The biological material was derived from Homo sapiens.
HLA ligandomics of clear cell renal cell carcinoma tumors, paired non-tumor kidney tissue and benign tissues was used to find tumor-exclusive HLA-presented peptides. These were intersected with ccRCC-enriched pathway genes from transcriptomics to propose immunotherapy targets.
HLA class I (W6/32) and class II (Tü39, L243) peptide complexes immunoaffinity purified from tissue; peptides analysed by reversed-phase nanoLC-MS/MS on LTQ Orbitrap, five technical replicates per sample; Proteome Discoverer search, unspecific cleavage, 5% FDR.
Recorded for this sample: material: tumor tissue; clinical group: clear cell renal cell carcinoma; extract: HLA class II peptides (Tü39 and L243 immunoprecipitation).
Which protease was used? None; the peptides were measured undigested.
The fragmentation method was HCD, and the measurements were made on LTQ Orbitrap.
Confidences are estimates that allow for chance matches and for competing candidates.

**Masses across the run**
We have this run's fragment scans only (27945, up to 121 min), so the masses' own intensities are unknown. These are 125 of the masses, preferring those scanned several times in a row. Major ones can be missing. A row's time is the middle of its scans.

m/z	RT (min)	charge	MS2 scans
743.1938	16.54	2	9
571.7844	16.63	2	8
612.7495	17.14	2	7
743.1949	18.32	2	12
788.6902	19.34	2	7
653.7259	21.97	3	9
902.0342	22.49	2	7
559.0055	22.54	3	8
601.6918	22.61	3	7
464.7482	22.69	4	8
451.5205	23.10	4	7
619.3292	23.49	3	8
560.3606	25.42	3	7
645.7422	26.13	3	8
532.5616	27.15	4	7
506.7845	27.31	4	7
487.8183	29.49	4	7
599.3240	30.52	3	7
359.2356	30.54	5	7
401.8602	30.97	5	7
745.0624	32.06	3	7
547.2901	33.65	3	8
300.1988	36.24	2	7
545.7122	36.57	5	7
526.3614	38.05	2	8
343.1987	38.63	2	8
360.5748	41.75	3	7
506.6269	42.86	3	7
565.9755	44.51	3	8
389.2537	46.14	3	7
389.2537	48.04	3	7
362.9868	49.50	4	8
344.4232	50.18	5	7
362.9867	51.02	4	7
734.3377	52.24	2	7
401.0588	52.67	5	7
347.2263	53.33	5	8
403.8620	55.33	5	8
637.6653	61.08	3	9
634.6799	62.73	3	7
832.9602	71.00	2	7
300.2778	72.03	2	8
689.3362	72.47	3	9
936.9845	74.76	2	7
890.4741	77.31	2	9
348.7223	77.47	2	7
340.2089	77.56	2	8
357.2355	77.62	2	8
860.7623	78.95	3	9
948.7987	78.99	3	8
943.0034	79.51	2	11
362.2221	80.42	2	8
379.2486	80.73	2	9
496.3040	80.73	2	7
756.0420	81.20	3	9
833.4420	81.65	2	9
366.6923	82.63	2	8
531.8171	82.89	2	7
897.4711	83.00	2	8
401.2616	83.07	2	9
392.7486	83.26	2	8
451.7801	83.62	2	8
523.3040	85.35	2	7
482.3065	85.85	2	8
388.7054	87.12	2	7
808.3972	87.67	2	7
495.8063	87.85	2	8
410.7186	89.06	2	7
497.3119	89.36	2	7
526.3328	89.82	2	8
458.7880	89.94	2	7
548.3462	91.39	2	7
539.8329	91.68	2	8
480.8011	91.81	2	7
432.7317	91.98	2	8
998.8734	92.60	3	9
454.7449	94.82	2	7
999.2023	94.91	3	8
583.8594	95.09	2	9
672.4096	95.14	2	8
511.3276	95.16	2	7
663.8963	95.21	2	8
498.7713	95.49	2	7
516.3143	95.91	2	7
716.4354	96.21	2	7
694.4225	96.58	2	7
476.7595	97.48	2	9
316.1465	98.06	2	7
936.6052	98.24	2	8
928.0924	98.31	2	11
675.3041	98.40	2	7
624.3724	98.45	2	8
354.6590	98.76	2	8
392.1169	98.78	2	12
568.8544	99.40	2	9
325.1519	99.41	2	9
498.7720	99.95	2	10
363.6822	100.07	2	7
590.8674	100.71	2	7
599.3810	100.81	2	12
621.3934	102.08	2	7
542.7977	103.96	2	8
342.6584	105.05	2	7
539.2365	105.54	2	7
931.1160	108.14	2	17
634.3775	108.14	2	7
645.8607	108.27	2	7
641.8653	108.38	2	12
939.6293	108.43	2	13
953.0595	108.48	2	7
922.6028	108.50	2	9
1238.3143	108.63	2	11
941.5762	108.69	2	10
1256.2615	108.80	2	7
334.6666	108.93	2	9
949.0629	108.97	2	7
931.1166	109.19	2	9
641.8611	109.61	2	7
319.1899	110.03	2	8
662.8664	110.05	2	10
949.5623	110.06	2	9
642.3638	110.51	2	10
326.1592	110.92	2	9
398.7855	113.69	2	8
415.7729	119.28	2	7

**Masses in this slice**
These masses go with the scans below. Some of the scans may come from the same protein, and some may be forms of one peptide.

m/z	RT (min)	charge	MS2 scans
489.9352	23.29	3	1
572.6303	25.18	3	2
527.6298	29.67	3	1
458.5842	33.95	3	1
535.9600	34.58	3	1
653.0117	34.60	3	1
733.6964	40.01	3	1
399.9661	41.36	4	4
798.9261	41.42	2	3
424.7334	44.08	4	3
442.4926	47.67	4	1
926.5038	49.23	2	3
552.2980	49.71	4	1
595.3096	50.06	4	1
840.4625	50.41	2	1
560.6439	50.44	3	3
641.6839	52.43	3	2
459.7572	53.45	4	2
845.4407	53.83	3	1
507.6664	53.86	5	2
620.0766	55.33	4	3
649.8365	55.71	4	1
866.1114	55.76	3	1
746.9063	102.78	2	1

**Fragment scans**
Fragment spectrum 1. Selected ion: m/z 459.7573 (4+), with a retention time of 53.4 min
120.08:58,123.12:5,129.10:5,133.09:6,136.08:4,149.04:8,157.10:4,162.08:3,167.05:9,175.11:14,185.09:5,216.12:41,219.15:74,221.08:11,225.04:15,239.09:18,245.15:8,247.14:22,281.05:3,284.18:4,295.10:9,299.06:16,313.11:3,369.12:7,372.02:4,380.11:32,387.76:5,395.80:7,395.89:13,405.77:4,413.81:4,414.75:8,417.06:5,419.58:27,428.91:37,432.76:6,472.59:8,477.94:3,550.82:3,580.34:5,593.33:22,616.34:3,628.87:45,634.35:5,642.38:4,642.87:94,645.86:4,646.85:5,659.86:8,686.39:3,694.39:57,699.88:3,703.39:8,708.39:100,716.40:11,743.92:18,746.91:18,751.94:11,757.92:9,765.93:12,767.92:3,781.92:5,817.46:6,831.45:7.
Possible identities:
1. VFPSIVGRPRHQGVMVG (0.90)
Protein: Actin, cytoplasmic 2 (ACTG1, P63261) (or a close relative)
Peak labels: {"a2": 219.15, "Imm-F": 120.08, "b2": 247.14, "y14++": 746.91, "y2": 175.11, "b14++": 765.93, "b13++": 716.40, "y13++": 703.39, "b15++": 831.45, "y12++": 646.85, "y2-H2O": 157.10, "b13+++": 477.94}

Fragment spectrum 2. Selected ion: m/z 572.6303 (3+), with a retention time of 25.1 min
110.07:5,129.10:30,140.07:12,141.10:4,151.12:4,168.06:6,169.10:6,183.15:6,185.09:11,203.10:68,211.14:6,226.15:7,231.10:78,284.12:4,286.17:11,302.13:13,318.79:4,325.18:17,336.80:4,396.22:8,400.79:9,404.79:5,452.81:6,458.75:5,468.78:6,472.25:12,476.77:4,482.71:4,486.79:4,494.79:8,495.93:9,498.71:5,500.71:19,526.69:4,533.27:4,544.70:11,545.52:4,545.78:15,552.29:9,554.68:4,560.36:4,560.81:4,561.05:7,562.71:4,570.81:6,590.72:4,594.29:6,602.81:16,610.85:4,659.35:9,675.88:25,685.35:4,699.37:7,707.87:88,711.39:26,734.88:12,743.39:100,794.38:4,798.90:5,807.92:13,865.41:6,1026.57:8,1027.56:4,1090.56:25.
Possible identities:
1. TEAPLNPKANREKM(+15.99)T (0.99)
Protein: Actin, cytoplasmic 2 (ACTG1, P63261) (or a close relative)
Peak labels: {"y13++": 743.39, "y12++": 707.87, "b2": 231.10, "a2": 203.10, "y13-CH4SO++": 711.39, "y12-CH4SO++": 675.88, "y9": 1090.56, "PLN internal": 325.18, "y10++": 602.81, "y9++": 545.78, "y14++": 807.92, "b3": 302.13, "y12+++": 472.25, "y13-NH3++": 734.88, "y13+++": 495.93, "y11++": 659.35, "y9-CH4SO": 1026.57, "APLN internal": 396.22, "y12-NH3++": 699.37, "PK internal": 226.15, "PL internal": 211.14, "AP internal": 169.10, "y10-NH3++": 594.29, "y7": 865.41, "PL-CO internal": 183.15, "y10-CH4SO++": 570.81, "b14++": 798.90, "AP-CO internal": 141.10, "b3-H2O": 284.12, "y6": 794.38}

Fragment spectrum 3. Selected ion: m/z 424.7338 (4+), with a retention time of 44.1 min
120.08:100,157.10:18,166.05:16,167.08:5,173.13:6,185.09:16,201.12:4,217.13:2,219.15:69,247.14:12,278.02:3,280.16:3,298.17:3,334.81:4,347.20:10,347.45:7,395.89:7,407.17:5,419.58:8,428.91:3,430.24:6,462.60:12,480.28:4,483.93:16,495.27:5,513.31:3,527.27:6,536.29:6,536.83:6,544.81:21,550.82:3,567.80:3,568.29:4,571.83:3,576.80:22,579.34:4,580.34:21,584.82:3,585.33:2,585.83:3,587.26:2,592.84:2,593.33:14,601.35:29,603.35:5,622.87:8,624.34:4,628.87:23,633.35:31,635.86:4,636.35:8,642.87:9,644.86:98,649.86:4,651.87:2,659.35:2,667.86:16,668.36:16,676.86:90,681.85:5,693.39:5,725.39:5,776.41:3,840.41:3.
Compared with scan 1, the neutral mass is about 140.09 Da lighter. The peaks in common include that scan's b2. Moved by the same mass, divided by the ion's charge: that scan's y12++ to 576.80 (y10++ here), y13++ to 633.35 (y11++ here), y14++ to 676.86 (y12++ here).
Possible identities:
1. VFPSIVGRPRHQGVM(+15.99) (0.99)
Protein: Actin, cytoplasmic 2 (ACTG1, P63261) (or a close relative)
Peak labels: {"Imm-F": 120.08, "y12-CH4SO++": 644.86, "y12++": 676.86, "a2": 219.15, "y11++": 633.35, "y11-CH4SO++": 601.35, "y10++": 576.80, "y10-CH4SO++": 544.81, "VG internal": 157.10, "PS internal": 185.09, "y13+++": 483.93, "y12-NH3++": 668.36, "y12-H2O++": 667.86, "y1": 166.05, "b2": 247.14, "y9++": 527.27, "y13-CH4SO++": 693.39, "y13++": 725.39, "y9-CH4SO++": 495.27, "PS-H2O internal": 167.08, "y10-NH3++": 568.29, "y2-CH4SO": 201.12, "PSI internal": 298.17, "PSI-H2O internal": 280.16, "y7": 840.41, "y7-CH4SO": 776.41, "y5": 587.26}

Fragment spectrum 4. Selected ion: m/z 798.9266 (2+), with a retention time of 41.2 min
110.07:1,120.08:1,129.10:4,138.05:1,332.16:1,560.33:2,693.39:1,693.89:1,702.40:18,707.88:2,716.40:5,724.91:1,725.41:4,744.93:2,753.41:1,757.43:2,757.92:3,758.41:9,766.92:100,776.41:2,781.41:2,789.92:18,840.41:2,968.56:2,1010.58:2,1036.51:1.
Possible identities:
1. FPSIVGRPRHQGVM(+15.99) (0.90)
Protein: Actin, cytoplasmic 2 (ACTG1, P63261) (or a close relative)
Peak labels: {"precursor-CH4SO++": 766.92, "precursor-H2O++": 789.92, "b13++": 716.40, "b13-NH3++": 707.88, "b7": 757.43, "y7-CH4SO": 776.41, "b9": 1010.58, "y7": 840.41, "y9-NH3": 1036.51, "Imm-F": 120.08, "b3": 332.16, "Imm-H": 110.07}

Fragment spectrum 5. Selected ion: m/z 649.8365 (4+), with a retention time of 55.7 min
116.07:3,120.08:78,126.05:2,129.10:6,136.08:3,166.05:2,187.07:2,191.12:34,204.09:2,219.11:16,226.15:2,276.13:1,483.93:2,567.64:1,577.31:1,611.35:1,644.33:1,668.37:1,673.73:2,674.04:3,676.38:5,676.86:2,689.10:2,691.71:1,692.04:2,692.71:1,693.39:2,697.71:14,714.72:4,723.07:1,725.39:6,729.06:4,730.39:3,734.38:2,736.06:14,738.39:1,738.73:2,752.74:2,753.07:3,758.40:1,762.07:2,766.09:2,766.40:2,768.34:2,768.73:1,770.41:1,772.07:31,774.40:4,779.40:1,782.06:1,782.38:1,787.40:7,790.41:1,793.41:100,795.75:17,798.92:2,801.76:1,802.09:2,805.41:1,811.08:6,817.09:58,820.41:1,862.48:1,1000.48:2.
Against scan 3, this peptide measures about 900.41 Da heavier. Recurring here: scan 3's y1, y12++, y13++ and y13+++.
Possible identities:
1. FAGDDAPRAVFPSIVGRPRHQGVM(+15.99) (0.90)
Protein: Actin, cytoplasmic 2 (ACTG1, P63261) (or a close relative)
Peak labels: {"y22+++": 793.41, "Imm-F": 120.08, "y23+++": 817.09, "a2": 191.12, "b2": 219.11, "y20+++": 736.06, "y19+++": 697.71, "y13++": 725.39, "y21+++": 774.40, "y18+++": 674.04, "y13-CH4SO++": 693.39, "y14++": 798.92, "y13+++": 483.93, "y12++": 676.86, "b10": 1000.48, "y1": 166.05, "DA internal": 187.07, "y14-NH3++": 790.41, "b3": 276.13}

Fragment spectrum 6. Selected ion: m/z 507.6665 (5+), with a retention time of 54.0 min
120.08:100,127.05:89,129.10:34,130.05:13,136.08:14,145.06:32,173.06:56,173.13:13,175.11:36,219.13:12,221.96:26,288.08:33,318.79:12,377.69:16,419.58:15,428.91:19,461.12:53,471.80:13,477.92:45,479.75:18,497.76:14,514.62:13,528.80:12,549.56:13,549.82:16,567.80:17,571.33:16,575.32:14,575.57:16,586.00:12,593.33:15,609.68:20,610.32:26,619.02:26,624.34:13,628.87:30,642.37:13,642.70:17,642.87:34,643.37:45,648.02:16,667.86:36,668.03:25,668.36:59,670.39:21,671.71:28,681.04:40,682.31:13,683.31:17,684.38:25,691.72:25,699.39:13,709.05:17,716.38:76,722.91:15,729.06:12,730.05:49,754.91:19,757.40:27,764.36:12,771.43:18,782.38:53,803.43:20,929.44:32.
Possible identities:
1. GDDAPRAVFPSIVGRPRHQGVM(+15.99)VG (0.90)
Protein: Actin, cytoplasmic 2 (ACTG1, P63261) (or a close relative)
Peak labels: {"Imm-F": 120.08, "b2": 173.06, "b8": 782.38, "y2": 175.11, "b3": 288.08, "a2": 145.06, "b9": 929.44, "y15++": 803.43, "y14++": 754.91, "y15-CH4SO++": 771.43, "b7": 683.31, "PRAVF internal": 571.33, "y14-CH4SO++": 722.91, "b8-H2O": 764.36}

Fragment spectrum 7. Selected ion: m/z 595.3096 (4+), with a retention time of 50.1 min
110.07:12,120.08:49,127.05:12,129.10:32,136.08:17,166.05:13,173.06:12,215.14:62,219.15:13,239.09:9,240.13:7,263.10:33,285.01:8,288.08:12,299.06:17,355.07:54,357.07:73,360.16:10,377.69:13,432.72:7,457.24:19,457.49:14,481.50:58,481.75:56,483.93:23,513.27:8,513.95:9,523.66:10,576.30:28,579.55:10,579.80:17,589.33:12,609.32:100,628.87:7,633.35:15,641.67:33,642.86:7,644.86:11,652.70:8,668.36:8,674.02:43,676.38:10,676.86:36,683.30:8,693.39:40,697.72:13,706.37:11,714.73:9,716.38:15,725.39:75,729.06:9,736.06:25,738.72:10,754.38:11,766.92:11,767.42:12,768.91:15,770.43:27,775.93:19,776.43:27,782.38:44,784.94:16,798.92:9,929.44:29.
Compared with scan 6, the neutral mass is about 156.09 Da lighter. Recurring here: scan 6's b2, b3, b8 and b9. Shifted by that mass, divided by the ion's charge: scan 6's y14++ to 676.86 (y12++ here), y15++ to 725.39 (y13++ here).
Possible identities:
1. GDDAPRAVFPSIVGRPRHQGVM(+15.99) (0.90)
Protein: Actin, cytoplasmic 2 (ACTG1, P63261) (or a close relative)
Peak labels: {"y13++": 725.39, "Imm-F": 120.08, "b8": 782.38, "y13-CH4SO++": 693.39, "y12++": 676.86, "b9": 929.44, "PRHQG internal": 576.30, "y20+++": 736.06, "y13+++": 483.93, "y11++": 633.35, "y13-H2O++": 716.38, "y19+++": 697.72, "y1": 166.05, "Imm-H": 110.07, "y14-CH4SO++ iso1": 767.42, "b2": 173.06, "b3": 288.08, "y12-CH4SO++": 644.86, "a8": 754.38, "y14-CH4SO++": 766.92, "y14++": 798.92}

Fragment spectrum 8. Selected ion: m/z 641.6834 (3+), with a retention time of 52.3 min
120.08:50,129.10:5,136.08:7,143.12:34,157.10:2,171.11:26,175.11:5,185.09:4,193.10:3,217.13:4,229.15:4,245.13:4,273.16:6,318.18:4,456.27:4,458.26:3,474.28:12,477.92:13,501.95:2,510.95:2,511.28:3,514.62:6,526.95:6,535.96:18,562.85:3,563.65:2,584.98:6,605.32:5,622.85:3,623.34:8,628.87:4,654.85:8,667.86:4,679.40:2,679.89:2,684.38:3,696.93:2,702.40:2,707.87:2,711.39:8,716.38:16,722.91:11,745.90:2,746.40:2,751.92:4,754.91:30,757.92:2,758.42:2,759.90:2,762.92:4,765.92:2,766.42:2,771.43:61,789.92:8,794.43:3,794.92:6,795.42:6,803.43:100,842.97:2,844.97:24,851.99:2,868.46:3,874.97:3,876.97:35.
Compared with scan 6, the neutral mass is about 611.27 Da lighter. Shared peaks include that scan's y2, y14++ and y15++. Moved by the same mass: that scan's b8 to 171.11 (b2 here), b9 to 318.18 (b3 here).
Possible identities:
1. AVFPSIVGRPRHQGVM(+15.99)VG (0.99)
Protein: Actin, cytoplasmic 2 (ACTG1, P63261) (or a close relative)
Peak labels: {"y15++": 803.43, "b8": 771.43, "Imm-F": 120.08, "y16++": 876.97, "a2": 143.12, "y14++": 754.91, "b2": 171.11, "y16-CH4SO++": 844.97, "y15+++": 535.96, "y14-CH4SO++": 722.91, "y13++": 711.39, "y12++": 654.85, "y16+++": 584.98, "y15-NH3++ iso1": 795.42, "y15-NH3++": 794.92, "y11++": 605.32, "y2": 175.11, "b14++": 751.92, "FP-CO internal": 217.13, "b3": 318.18, "FP internal": 245.13, "PS internal": 185.09, "b16++": 874.97, "y12-CH4SO++": 622.85, "y16-NH3++": 868.46, "y15-H2O++": 794.43, "y14-NH3++": 746.40, "y2-H2O": 157.10, "y14-H2O++": 745.90}

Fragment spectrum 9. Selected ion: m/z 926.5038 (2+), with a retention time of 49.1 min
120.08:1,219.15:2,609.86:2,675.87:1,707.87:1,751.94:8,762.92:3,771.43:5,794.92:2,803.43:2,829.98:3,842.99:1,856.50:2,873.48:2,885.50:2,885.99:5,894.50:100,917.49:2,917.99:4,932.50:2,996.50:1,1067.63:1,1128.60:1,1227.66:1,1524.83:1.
Possible identities:
1. VFPSIVGRPRHQGVM(+15.99)VG (0.60)
Protein: Actin, cytoplasmic 2 (ACTG1, P63261) (or a close relative), if the peptide is right
Peak labels: {"precursor-CH4SO++": 894.50, "y15-CH4SO++": 771.43, "precursor-NH3++": 917.99, "y15-NH3++": 794.92, "a2": 219.15, "y9-CH4SO": 932.50, "precursor-H2O++": 917.49, "y15++": 803.43, "b8": 856.50, "y9": 996.50, "Imm-F": 120.08}

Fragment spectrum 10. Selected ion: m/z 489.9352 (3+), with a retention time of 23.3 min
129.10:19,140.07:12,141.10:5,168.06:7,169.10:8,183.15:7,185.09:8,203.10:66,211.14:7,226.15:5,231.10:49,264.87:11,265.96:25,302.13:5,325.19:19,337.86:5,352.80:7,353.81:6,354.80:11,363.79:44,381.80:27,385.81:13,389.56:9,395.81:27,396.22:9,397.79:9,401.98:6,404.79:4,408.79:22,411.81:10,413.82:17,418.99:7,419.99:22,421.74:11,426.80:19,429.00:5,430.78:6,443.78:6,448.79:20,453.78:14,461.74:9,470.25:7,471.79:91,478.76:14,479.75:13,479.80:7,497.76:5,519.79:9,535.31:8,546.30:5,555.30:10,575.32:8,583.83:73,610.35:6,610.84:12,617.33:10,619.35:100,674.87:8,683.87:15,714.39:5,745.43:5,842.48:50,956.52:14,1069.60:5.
Compared with scan 2, this peptide measures about 248.09 Da lighter. Recurring here: that scan's b2 and b3. Moved by the same mass, divided by the ion's charge: scan 2's y6 to 546.30 (y4 here), y7 to 617.33 (y5 here), y9 to 842.48 (y7 here), y9++ to 421.74 (y7++ here), y10++ to 478.76 (y8++ here).
Possible identities:
1. TEAPLNPKANREK (0.99)
Protein: Actin, cytoplasmic 2 (ACTG1, P63261) (or a close relative)
Peak labels: {"y11++": 619.35, "y10++": 583.83, "a2": 203.10, "y7": 842.48, "b2": 231.10, "y1-H2O": 129.10, "PLN internal": 325.19, "y12++": 683.87, "y8": 956.52, "y8++": 478.76, "y11-NH3++": 610.84, "y7++": 421.74, "y5": 617.33, "APLN internal": 396.22, "y10+++": 389.56, "y10-NH3++": 575.32, "y9++": 535.31, "y12-H2O++": 674.87, "AP internal": 169.10, "PL-CO internal": 183.15, "PL internal": 211.14, "y8-NH3++": 470.25, "y11-H2O++": 610.35, "b3": 302.13, "y9": 1069.60, "AP-CO internal": 141.10, "y4": 546.30, "PK internal": 226.15, "y6": 745.43}

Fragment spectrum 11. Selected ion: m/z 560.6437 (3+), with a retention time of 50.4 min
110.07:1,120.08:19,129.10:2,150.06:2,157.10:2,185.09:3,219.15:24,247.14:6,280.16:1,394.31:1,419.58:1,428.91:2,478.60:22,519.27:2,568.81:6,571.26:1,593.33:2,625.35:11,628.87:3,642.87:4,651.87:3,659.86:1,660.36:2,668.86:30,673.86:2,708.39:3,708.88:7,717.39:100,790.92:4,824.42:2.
Compared with scan 3, the neutral mass is about 16.00 Da lighter. Shared peaks include scan 3's b2. Moved by the same mass, divided by the ion's charge: scan 3's y1 to 150.06, y5 to 571.26, y7 to 824.42, y9++ to 519.27, y10++ to 568.81.
Possible identities:
1. VFPSIVGRPRHQGVM (0.99)
Protein: Actin, cytoplasmic 2 (ACTG1, P63261) (or a close relative)
Peak labels: {"y13++": 717.39, "y12++": 668.86, "a2": 219.15, "y13+++": 478.60, "Imm-F": 120.08, "y11++": 625.35, "y13-NH3++": 708.88, "b2": 247.14, "y10++": 568.81, "y14++": 790.92, "PS internal": 185.09, "y13-H2O++": 708.39, "VG-CO internal": 129.10, "y9++": 519.27, "VG internal": 157.10, "y7": 824.42, "y1": 150.06, "y12-NH3++": 660.36, "y12-H2O++": 659.86, "y5": 571.26, "Imm-H": 110.07}

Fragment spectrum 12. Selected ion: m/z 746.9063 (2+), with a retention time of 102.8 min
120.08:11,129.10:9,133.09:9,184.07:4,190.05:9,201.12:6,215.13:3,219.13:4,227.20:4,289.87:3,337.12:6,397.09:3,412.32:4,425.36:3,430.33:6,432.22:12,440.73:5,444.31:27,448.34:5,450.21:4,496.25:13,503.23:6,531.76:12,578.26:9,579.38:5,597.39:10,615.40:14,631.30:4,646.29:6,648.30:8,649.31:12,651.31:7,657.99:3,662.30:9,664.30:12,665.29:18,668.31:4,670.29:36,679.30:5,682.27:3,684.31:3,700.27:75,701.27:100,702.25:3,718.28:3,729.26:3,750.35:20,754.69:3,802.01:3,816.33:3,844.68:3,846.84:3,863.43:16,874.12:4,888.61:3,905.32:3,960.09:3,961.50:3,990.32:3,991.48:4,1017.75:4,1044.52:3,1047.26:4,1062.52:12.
Possible identities:
1. TPAM(+15.99)YVAIQAVLSL (0.90)
Protein: Actin, cytoplasmic 2 (ACTG1, P63261) (or a close relative)
Peak labels: {"b7": 750.35, "b8": 863.43, "b10": 1062.52, "a6": 651.31, "y2-H2O": 201.12, "b6": 679.30, "b9": 991.48, "y2": 219.13, "b10-H2O": 1044.52}

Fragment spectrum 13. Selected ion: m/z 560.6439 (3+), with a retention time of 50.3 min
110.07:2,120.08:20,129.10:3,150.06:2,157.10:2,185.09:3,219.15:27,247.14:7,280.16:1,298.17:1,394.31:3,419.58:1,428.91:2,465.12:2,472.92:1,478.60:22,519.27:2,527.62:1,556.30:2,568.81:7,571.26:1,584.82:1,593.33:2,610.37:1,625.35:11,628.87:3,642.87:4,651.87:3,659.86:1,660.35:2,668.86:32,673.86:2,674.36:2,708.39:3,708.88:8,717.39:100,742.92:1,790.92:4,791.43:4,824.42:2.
Same precursor as scan 11 and at about the same time. Shared peaks include that scan's y7, y9++, y10++, y11++, y12++, y13++, y13+++ and y14++.
Possible identities:
1. VFPSIVGRPRHQGVM (0.99)
Protein: Actin, cytoplasmic 2 (ACTG1, P63261) (or a close relative)
Peak labels: {"y13++": 717.39, "y12++": 668.86, "a2": 219.15, "y13+++": 478.60, "Imm-F": 120.08, "y11++": 625.35, "y13-NH3++": 708.88, "y10++": 568.81, "b2": 247.14, "y14++ iso1": 791.43, "y14++": 790.92, "PS internal": 185.09, "VG-CO internal": 129.10, "y13-H2O++": 708.39, "VG internal": 157.10, "y9++": 519.27, "Imm-H": 110.07, "y12-NH3++": 660.35, "y7": 824.42, "y1": 150.06, "y5": 571.26, "PSI-H2O internal": 280.16, "y14+++": 527.62, "PSI internal": 298.17, "PSIVGR internal": 610.37, "y12-H2O++": 659.86}

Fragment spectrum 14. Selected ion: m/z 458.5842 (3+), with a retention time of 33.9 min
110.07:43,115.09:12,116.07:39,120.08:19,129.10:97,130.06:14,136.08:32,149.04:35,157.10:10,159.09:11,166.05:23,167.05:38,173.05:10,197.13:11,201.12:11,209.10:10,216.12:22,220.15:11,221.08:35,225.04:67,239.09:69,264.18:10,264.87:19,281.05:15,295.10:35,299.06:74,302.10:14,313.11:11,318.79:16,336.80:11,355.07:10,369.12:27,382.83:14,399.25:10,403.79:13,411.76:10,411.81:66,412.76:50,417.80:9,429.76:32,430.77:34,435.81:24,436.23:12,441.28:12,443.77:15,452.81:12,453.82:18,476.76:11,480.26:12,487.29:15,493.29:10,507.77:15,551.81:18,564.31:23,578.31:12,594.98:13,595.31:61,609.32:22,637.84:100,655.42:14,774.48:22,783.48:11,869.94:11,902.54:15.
Possible identities:
1. VGDEAQSKRGILT (0.99)
Protein: Actin, cytoplasmic 2 (ACTG1, P63261) (or a close relative)
Peak labels: {"y12++": 637.84, "a2": 129.10, "y7": 774.48, "y11++": 609.32, "y10++": 551.81, "y9++": 487.29, "y8": 902.54, "b2": 157.10}

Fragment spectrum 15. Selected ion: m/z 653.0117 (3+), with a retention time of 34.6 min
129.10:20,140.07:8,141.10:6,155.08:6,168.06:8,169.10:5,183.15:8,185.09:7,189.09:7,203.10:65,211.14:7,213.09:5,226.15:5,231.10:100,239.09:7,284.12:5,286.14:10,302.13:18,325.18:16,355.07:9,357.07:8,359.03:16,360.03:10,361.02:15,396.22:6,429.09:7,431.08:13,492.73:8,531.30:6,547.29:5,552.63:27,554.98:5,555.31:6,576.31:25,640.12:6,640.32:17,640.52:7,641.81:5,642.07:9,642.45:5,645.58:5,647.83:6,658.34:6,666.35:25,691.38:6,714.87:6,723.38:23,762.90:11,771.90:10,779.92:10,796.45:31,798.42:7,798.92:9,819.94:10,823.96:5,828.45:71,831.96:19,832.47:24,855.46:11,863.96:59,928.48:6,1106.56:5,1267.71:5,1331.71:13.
Relative to scan 2, this peptide measures about 241.14 Da heavier. The peaks in common include scan 2's b2 and b3. Moved by the same mass, divided by the ion's charge: that scan's y7 to 1106.56 (y9 here), y9 to 1331.71 (y11 here), y9++ to 666.35 (y11++ here), y11++ to 779.92 (y13++ here), y12++ to 828.45 (y14++ here).
Possible identities:
1. TEAPLNPKANREKM(+15.99)TQI (0.99)
Protein: Actin, cytoplasmic 2 (ACTG1, P63261) (or a close relative)
Peak labels: {"b2": 231.10, "y14++": 828.45, "a2": 203.10, "y15++": 863.96, "y14-CH4SO++": 796.45, "y14+++": 552.63, "y11++": 666.35, "y15+++": 576.31, "y15-CH4SO++ iso1": 832.47, "y15-CH4SO++": 831.96, "b3": 302.13, "PLN internal": 325.18, "y11": 1331.71, "y15-NH3++": 855.46, "y13++": 779.92, "PL-CO internal": 183.15, "PL internal": 211.14, "y16++": 928.48, "AP-CO internal": 141.10, "APLN internal": 396.22, "y12-NH3++": 714.87, "y9": 1106.56, "y11-CH4SO": 1267.71, "AP internal": 169.10, "b2-H2O": 213.09, "PK internal": 226.15, "b3-H2O": 284.12}

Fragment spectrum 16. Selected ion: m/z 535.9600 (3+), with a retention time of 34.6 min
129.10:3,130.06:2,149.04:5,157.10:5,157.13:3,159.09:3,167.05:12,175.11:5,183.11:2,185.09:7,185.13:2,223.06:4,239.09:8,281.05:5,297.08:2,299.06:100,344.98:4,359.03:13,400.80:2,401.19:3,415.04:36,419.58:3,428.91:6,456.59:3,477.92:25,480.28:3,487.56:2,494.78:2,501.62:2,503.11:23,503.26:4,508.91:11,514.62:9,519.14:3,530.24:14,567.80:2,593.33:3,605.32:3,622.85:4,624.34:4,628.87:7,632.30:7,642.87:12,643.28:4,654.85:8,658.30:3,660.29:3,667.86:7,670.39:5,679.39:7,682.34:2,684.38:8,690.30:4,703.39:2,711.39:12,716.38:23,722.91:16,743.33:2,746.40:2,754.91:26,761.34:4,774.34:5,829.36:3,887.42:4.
Relative to scan 8, this peptide measures about 317.17 Da lighter. Shared peaks include that scan's y2, y11++, y12++, y13++ and y14++. Shifted by that mass, divided by the ion's charge: scan 8's b14++ to 593.33 (b11++ here), b16++ to 716.38 (b13++ here).
Possible identities:
1. PSIVGRPRHQGVM(+15.99)VG (0.99)
Protein: Actin, cytoplasmic 2 (ACTG1, P63261) (or a close relative)
Peak labels: {"y14++": 754.91, "b13++": 716.38, "y14-CH4SO++": 722.91, "b12++": 642.87, "y13++": 711.39, "precursor-CH4SO+++": 514.62, "y12++": 654.85, "y13-CH4SO++": 679.39, "b2": 185.09, "y2": 175.11, "a2": 157.10, "y12-CH4SO++": 622.85, "y11++": 605.32, "b11++": 593.33, "y14-NH3++": 746.40}

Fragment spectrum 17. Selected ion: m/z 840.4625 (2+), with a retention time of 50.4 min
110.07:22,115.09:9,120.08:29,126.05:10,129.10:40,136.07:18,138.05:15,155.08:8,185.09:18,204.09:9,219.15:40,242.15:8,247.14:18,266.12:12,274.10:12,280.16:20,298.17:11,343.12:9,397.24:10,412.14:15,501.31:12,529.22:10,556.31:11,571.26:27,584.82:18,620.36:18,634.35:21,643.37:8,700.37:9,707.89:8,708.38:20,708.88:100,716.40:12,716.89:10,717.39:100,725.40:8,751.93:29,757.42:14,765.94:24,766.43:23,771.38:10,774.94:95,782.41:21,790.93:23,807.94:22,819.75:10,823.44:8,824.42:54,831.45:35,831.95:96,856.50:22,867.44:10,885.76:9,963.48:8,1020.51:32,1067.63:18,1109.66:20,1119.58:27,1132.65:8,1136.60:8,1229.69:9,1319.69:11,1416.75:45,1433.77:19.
Same neutral mass as scan 13, at another charge and at about the same time. The peaks in common include scan 13's b2, y5, y7, y13++ and y14++.
Possible identities:
1. VFPSIVGRPRHQGVM (0.99)
Protein: Actin, cytoplasmic 2 (ACTG1, P63261) (or a close relative)
Peak labels: {"y13-NH3++": 708.88, "y13++": 717.39, "precursor-NH3++": 831.95, "y7": 824.42, "y13-NH3": 1416.75, "a2": 219.15, "precursor-H2O++": 831.45, "y9-NH3": 1020.51, "Imm-F": 120.08, "y10-NH3": 1119.58, "y5": 571.26, "b14++": 765.94, "y14++": 790.93, "b8": 856.50, "Imm-H": 110.07, "y14-NH3++": 782.41, "y13-H2O++": 708.38, "b10": 1109.66, "PSI-H2O internal": 280.16, "y13": 1433.77, "b2": 247.14, "PS internal": 185.09, "b14-NH3++": 757.42, "b13++": 716.40, "HQ internal": 266.12, "y12-NH3": 1319.69, "PSI internal": 298.17, "PSIV internal": 397.24, "b11-NH3": 1229.69, "b13-NH3++": 707.89, "b6": 643.37, "y10": 1136.60, "y8-NH3": 963.48}

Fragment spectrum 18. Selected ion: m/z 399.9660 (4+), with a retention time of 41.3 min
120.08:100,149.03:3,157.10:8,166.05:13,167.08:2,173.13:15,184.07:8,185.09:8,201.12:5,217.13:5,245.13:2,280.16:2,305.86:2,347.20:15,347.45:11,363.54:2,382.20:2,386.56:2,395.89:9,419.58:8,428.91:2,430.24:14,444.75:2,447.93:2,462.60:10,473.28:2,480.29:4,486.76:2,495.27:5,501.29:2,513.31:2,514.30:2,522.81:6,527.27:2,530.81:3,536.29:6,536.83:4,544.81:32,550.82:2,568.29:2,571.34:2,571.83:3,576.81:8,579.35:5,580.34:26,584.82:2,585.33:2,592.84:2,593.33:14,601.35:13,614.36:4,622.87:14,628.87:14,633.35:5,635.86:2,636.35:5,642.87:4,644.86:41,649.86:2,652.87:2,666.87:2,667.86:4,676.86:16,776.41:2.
Against scan 3, this peptide measures about 99.07 Da lighter. Recurring here: that scan's y1, y9++, y10++, y11++ and y12++.
Possible identities:
1. FPSIVGRPRHQGVM(+15.99) (0.90)
Protein: Actin, cytoplasmic 2 (ACTG1, P63261) (or a close relative)
Peak labels: {"Imm-F": 120.08, "y12-CH4SO++": 644.86, "y10-CH4SO++": 544.81, "y12++": 676.86, "y11-CH4SO++": 601.35, "y1": 166.05, "y10++": 576.81, "y11++": 633.35, "y2-CH4SO": 201.12, "y9-CH4SO++": 495.27, "a2": 217.13, "y12-H2O++": 667.86, "b2": 245.13, "b12++": 666.87, "y9++": 527.27, "y10-NH3++": 568.29, "y7-CH4SO": 776.41}

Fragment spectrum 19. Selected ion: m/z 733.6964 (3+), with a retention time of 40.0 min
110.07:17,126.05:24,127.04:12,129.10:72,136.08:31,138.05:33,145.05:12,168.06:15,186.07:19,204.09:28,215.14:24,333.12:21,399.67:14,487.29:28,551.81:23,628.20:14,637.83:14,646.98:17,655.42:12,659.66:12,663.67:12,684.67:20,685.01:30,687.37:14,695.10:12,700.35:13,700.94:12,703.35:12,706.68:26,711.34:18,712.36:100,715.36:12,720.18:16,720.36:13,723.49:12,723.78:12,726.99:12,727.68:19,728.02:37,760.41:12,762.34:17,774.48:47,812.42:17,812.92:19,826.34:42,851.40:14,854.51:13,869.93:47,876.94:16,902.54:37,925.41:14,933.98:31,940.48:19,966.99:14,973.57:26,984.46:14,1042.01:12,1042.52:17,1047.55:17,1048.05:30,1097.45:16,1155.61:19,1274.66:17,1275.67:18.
Relative to scan 14, the neutral mass is about 825.34 Da heavier. Recurring here: scan 14's y7, y8, y9++, y10++ and y12++.
Possible identities:
1. M(+15.99)GQKDSYVGDEAQSKRGILT (0.90)
Protein: Actin, cytoplasmic 2 (ACTG1, P63261) (or a close relative)
Peak labels: {"precursor-CH4SO+++": 712.36, "y7": 774.48, "y16++": 869.93, "b7": 826.34, "y8": 902.54, "precursor-NH3+++": 728.02, "Imm-Y": 136.08, "y17++": 933.98, "y9++": 487.29, "y9": 973.57, "y2-H2O": 215.14, "y10++": 551.81, "b3": 333.12, "precursor-H2O+++": 727.68, "y15++ iso1": 812.92, "y12 iso1": 1275.67, "y12": 1274.66, "y15++": 812.42, "b7-CH4SO": 762.34, "b10": 1097.45, "y13++": 687.37, "y12++": 637.83, "b8": 925.41}

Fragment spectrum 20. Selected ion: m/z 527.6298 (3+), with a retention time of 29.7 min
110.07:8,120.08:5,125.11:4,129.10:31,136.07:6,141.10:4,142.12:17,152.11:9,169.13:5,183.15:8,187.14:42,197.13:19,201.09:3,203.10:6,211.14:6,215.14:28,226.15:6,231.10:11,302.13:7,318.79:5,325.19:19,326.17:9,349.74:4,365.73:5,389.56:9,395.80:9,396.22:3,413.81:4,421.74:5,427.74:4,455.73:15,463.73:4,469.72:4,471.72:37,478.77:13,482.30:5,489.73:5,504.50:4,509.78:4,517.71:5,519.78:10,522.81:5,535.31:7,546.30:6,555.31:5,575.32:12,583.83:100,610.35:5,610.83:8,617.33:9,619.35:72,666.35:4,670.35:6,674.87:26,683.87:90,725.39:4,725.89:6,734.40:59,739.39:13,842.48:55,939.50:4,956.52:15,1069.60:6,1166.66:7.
Relative to scan 10, this peptide measures about 113.08 Da heavier. Shared peaks include scan 10's y7++, y8, y8++, y9, y9++, y10++, y11++ and y12++.
Possible identities:
1. LTEAPLNPKANREK (0.99)
Protein: Actin, cytoplasmic 2 (ACTG1, P63261) (or a close relative)
Peak labels: {"y10++": 583.83, "y12++": 683.87, "y11++": 619.35, "y13++": 734.40, "y7": 842.48, "a2": 187.14, "y1-H2O": 129.10, "b2": 215.14, "y12-H2O++": 674.87, "PLN internal": 325.19, "b2-H2O": 197.13, "y8": 956.52, "y8++": 478.77, "b7": 739.39, "b11++": 575.32, "TE internal": 231.10, "b3-H2O": 326.17, "y5": 617.33, "PL-CO internal": 183.15, "y10": 1166.66, "y9++": 535.31, "TEA internal": 302.13, "PL internal": 211.14, "y13-NH3++": 725.89, "y9": 1069.60, "PK internal": 226.15, "TE-CO internal": 203.10, "y4": 546.30, "y11-H2O++": 610.35, "y7++": 421.74, "b10-NH3++": 509.78, "y8-NH3": 939.50, "y13-H2O++": 725.39, "APLN internal": 396.22, "EA internal": 201.09}

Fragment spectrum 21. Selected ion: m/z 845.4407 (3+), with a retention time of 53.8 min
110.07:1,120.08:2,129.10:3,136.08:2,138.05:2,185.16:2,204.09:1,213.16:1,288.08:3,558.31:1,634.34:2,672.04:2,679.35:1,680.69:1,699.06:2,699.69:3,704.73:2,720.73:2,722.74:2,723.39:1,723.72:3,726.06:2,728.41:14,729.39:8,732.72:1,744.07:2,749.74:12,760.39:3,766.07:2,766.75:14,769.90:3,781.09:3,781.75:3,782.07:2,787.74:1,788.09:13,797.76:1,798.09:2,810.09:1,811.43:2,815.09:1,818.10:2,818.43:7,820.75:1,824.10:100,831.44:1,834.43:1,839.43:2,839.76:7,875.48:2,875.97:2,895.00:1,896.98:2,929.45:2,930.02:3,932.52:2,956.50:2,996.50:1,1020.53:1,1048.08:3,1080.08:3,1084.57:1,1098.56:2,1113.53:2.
Against scan 7, the neutral mass is about 156.09 Da heavier. The peaks in common include scan 7's b3 and b9. Moved by the same mass, divided by the ion's charge: that scan's y19+++ to 749.74 (y21+++ here), y20+++ to 788.09 (y22+++ here).
Possible identities:
1. GDDAPRAVFPSIVGRPRHQGVM(+15.99)VG (0.60)
Protein: Actin, cytoplasmic 2 (ACTG1, P63261) (or a close relative), if the peptide is right
Peak labels: {"precursor-CH4SO+++": 824.10, "y22+++": 788.09, "y21+++": 749.74, "b16++": 818.43, "precursor-NH3+++": 839.76, "b3": 288.08, "y20-NH3++": 1080.08, "b15++": 769.90, "precursor-H2O+++": 839.43, "b11": 1113.53, "b18-NH3++": 956.50, "Imm-F": 120.08, "b9": 929.45, "b21-NH3++": 1098.56, "y9": 996.50, "y7-CH4SO": 679.35, "b19-NH3++": 1020.53, "Imm-H": 110.07}

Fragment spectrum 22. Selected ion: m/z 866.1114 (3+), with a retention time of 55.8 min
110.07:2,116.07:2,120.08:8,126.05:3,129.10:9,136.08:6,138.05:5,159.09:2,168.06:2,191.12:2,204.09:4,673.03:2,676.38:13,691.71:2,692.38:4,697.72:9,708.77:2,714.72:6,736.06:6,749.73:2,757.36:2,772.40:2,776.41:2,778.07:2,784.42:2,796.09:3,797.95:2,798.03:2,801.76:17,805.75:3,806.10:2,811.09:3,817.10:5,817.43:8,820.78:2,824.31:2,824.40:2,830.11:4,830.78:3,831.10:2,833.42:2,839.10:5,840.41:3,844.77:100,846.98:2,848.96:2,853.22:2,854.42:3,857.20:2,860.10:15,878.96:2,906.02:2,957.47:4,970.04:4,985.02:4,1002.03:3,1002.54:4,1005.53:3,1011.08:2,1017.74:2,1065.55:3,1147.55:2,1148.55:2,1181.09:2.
Possible identities:
1. FAGDDAPRAVFPSIVGRPRHQGVM(+15.99) (0.60)
Protein: Actin, cytoplasmic 2 (ACTG1, P63261) (or a close relative), if the peptide is right
Peak labels: {"precursor-CH4SO+++": 844.77, "precursor-H2O+++": 860.10, "Imm-F": 120.08, "b19++": 1005.53, "y7": 840.41, "b20-NH3++": 1065.55, "y18-NH3++": 1002.03, "b15++": 772.40, "y7-CH4SO": 776.41, "a2": 191.12, "Imm-H": 110.07, "b11 iso1": 1148.55, "y22-NH3++": 1181.09, "b11": 1147.55, "b17++": 878.96}

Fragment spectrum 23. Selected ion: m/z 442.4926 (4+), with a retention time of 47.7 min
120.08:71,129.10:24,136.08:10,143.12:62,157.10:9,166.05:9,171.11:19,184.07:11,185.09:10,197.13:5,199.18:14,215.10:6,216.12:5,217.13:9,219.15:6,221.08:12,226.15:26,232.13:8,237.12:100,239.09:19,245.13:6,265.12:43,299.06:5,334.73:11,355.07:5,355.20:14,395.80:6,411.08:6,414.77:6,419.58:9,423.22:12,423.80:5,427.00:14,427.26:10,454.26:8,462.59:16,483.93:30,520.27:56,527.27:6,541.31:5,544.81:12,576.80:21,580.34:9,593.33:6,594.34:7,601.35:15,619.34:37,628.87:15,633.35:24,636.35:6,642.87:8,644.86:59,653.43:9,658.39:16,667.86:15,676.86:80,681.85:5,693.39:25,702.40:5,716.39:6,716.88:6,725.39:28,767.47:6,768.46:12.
Compared with scan 3, this peptide measures about 71.04 Da heavier. Recurring here: that scan's y1, y9++, y10++, y11++, y12++, y13++ and y13+++.
Possible identities:
1. AVFPSIVGRPRHQGVM(+15.99) (0.99)
Protein: Actin, cytoplasmic 2 (ACTG1, P63261) (or a close relative)
Peak labels: {"y12++": 676.86, "Imm-F": 120.08, "a2": 143.12, "y12-CH4SO++": 644.86, "y2": 265.12, "y13+++": 483.93, "y13++": 725.39, "y13-CH4SO++": 693.39, "y11++": 633.35, "y10++": 576.80, "b2": 171.11, "y12-H2O++": 667.86, "y11-CH4SO++": 601.35, "y10-CH4SO++": 544.81, "y1": 166.05, "PSIVG internal": 454.26, "y13-H2O++ iso1": 716.88, "y9++": 527.27, "y13-H2O++": 716.39}

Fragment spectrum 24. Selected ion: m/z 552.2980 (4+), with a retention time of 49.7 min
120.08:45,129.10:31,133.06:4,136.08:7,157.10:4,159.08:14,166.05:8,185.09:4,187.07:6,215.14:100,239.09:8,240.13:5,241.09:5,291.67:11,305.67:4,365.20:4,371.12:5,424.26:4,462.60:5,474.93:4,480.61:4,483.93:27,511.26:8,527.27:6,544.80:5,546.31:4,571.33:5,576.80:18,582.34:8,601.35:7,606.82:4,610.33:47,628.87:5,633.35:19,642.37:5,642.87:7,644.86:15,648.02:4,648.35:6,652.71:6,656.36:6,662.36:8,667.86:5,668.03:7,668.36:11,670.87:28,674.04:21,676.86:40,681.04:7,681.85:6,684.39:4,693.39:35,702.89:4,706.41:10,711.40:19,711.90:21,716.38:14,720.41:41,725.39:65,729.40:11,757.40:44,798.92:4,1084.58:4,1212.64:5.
Compared with scan 7, this peptide measures about 172.05 Da lighter. Shared peaks include scan 7's y1, y11++, y12++, y13++, y13+++ and y14++. Shifted by that mass: that scan's b8 to 610.33 (b6 here), b9 to 757.40 (b7 here).
Possible identities:
1. DAPRAVFPSIVGRPRHQGVM(+15.99) (0.99)
Protein: Actin, cytoplasmic 2 (ACTG1, P63261) (or a close relative)
Peak labels: {"y13++": 725.39, "b6": 610.33, "Imm-F": 120.08, "b7": 757.40, "y12++": 676.86, "y13-CH4SO++": 693.39, "VG-CO internal": 129.10, "y13+++": 483.93, "y18+++": 674.04, "y11++": 633.35, "y10++": 576.80, "y12-CH4SO++": 644.86, "y13-H2O++": 716.38, "a2": 159.08, "a7": 729.40, "a6": 582.34, "b5": 511.26, "y1": 166.05, "y11-CH4SO++": 601.35, "b19+++": 681.04, "b2": 187.07, "y9++": 527.27, "b18+++ iso1": 648.35, "y10-CH4SO++": 544.80, "y12-H2O++": 667.86, "PRAVF internal": 571.33, "PS internal": 185.09, "y14++": 798.92, "b6++": 305.67, "VG internal": 157.10, "PRAV internal": 424.26, "b18+++": 648.02}

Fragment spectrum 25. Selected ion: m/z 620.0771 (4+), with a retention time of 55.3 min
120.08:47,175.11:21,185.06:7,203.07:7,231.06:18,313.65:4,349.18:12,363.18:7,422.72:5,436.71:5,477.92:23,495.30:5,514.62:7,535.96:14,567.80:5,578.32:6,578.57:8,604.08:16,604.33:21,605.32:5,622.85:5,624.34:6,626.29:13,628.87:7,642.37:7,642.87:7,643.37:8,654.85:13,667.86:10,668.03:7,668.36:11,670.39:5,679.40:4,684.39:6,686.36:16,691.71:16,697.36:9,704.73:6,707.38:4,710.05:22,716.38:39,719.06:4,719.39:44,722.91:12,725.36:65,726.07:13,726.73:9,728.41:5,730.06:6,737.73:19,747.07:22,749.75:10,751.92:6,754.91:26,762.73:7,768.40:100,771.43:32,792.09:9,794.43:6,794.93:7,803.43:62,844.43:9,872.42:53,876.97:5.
Compared with scan 6, the neutral mass is about 57.02 Da lighter. The peaks in common include scan 6's y2, y14++ and y15++. Shifted by that mass: scan 6's b3 to 231.06 (b2 here), b7 to 626.29 (b6 here), b8 to 725.36 (b7 here), b9 to 872.42 (b8 here).
Possible identities:
1. DDAPRAVFPSIVGRPRHQGVM(+15.99)VG (0.99)
Protein: Actin, cytoplasmic 2 (ACTG1, P63261) (or a close relative)
Peak labels: {"b21+++": 768.40, "b7": 725.36, "y15++": 803.43, "b8": 872.42, "Imm-F": 120.08, "b20+++": 719.39, "y15-CH4SO++": 771.43, "y14++": 754.91, "y2": 175.11, "precursor-CH4SO++++ iso1": 604.33, "b2": 231.06, "precursor-CH4SO++++": 604.08, "b19+++": 686.36, "y15+++": 535.96, "b6": 626.29, "y20+++": 726.07, "y12++": 654.85, "y14-CH4SO++": 722.91, "y21+++": 749.75, "a7": 697.36, "a8": 844.43, "b7++": 363.18, "y15-NH3++": 794.93, "a2": 203.07, "y15-H2O++": 794.43, "y12-CH4SO++": 622.85, "y11++": 605.32, "b8++": 436.71, "y16++": 876.97, "b6++": 313.65}

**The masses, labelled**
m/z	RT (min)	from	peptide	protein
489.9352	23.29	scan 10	TEAPLNPKANREK	ACTG1 (or a close relative)
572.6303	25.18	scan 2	TEAPLNPKANREKM(+15.99)T	ACTG1 (or a close relative)
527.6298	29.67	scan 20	LTEAPLNPKANREK	ACTG1 (or a close relative)
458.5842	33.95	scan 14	VGDEAQSKRGILT	ACTG1 (or a close relative)
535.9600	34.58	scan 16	PSIVGRPRHQGVM(+15.99)VG	ACTG1 (or a close relative)
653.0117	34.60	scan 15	TEAPLNPKANREKM(+15.99)TQI	ACTG1 (or a close relative)
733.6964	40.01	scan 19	M(+15.99)GQKDSYVGDEAQSKRGILT	ACTG1 (or a close relative)
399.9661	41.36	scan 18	FPSIVGRPRHQGVM(+15.99)	ACTG1 (or a close relative)
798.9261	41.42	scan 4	FPSIVGRPRHQGVM(+15.99)	ACTG1 (or a close relative)
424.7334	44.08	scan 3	VFPSIVGRPRHQGVM(+15.99)	ACTG1 (or a close relative)
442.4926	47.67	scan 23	AVFPSIVGRPRHQGVM(+15.99)	ACTG1 (or a close relative)
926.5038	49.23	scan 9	VFPSIVGRPRHQGVM(+15.99)VG (uncertain)	ACTG1 (or a close relative), if the peptide is right
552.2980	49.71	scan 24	DAPRAVFPSIVGRPRHQGVM(+15.99)	ACTG1 (or a close relative)
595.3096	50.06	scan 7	GDDAPRAVFPSIVGRPRHQGVM(+15.99)	ACTG1 (or a close relative)
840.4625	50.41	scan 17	VFPSIVGRPRHQGVM	ACTG1 (or a close relative)
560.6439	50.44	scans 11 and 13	VFPSIVGRPRHQGVM	ACTG1 (or a close relative)
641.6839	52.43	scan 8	AVFPSIVGRPRHQGVM(+15.99)VG	ACTG1 (or a close relative)
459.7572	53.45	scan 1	VFPSIVGRPRHQGVMVG	ACTG1 (or a close relative)
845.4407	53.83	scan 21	GDDAPRAVFPSIVGRPRHQGVM(+15.99)VG (uncertain)	ACTG1 (or a close relative), if the peptide is right
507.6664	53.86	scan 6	GDDAPRAVFPSIVGRPRHQGVM(+15.99)VG	ACTG1 (or a close relative)
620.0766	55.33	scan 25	DDAPRAVFPSIVGRPRHQGVM(+15.99)VG	ACTG1 (or a close relative)
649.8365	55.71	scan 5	FAGDDAPRAVFPSIVGRPRHQGVM(+15.99)	ACTG1 (or a close relative)
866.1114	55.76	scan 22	FAGDDAPRAVFPSIVGRPRHQGVM(+15.99) (uncertain)	ACTG1 (or a close relative), if the peptide is right
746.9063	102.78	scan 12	TPAM(+15.99)YVAIQAVLSL	ACTG1 (or a close relative)

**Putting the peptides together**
- Scans 1, 2, 3, 4, 5, 6, 7, 8, 10, 11, 12, 13, 14, 15, 16, 17, 18, 19, 20, 23, 24 and 25: 18 peptides of Actin, cytoplasmic 2 (ACTG1, P63261). These scans cover residues 21-66, 105-122 and 129-142 of its 375 residues. Each could also come from a close relative. Scans 9, 21 and 22 may belong here too.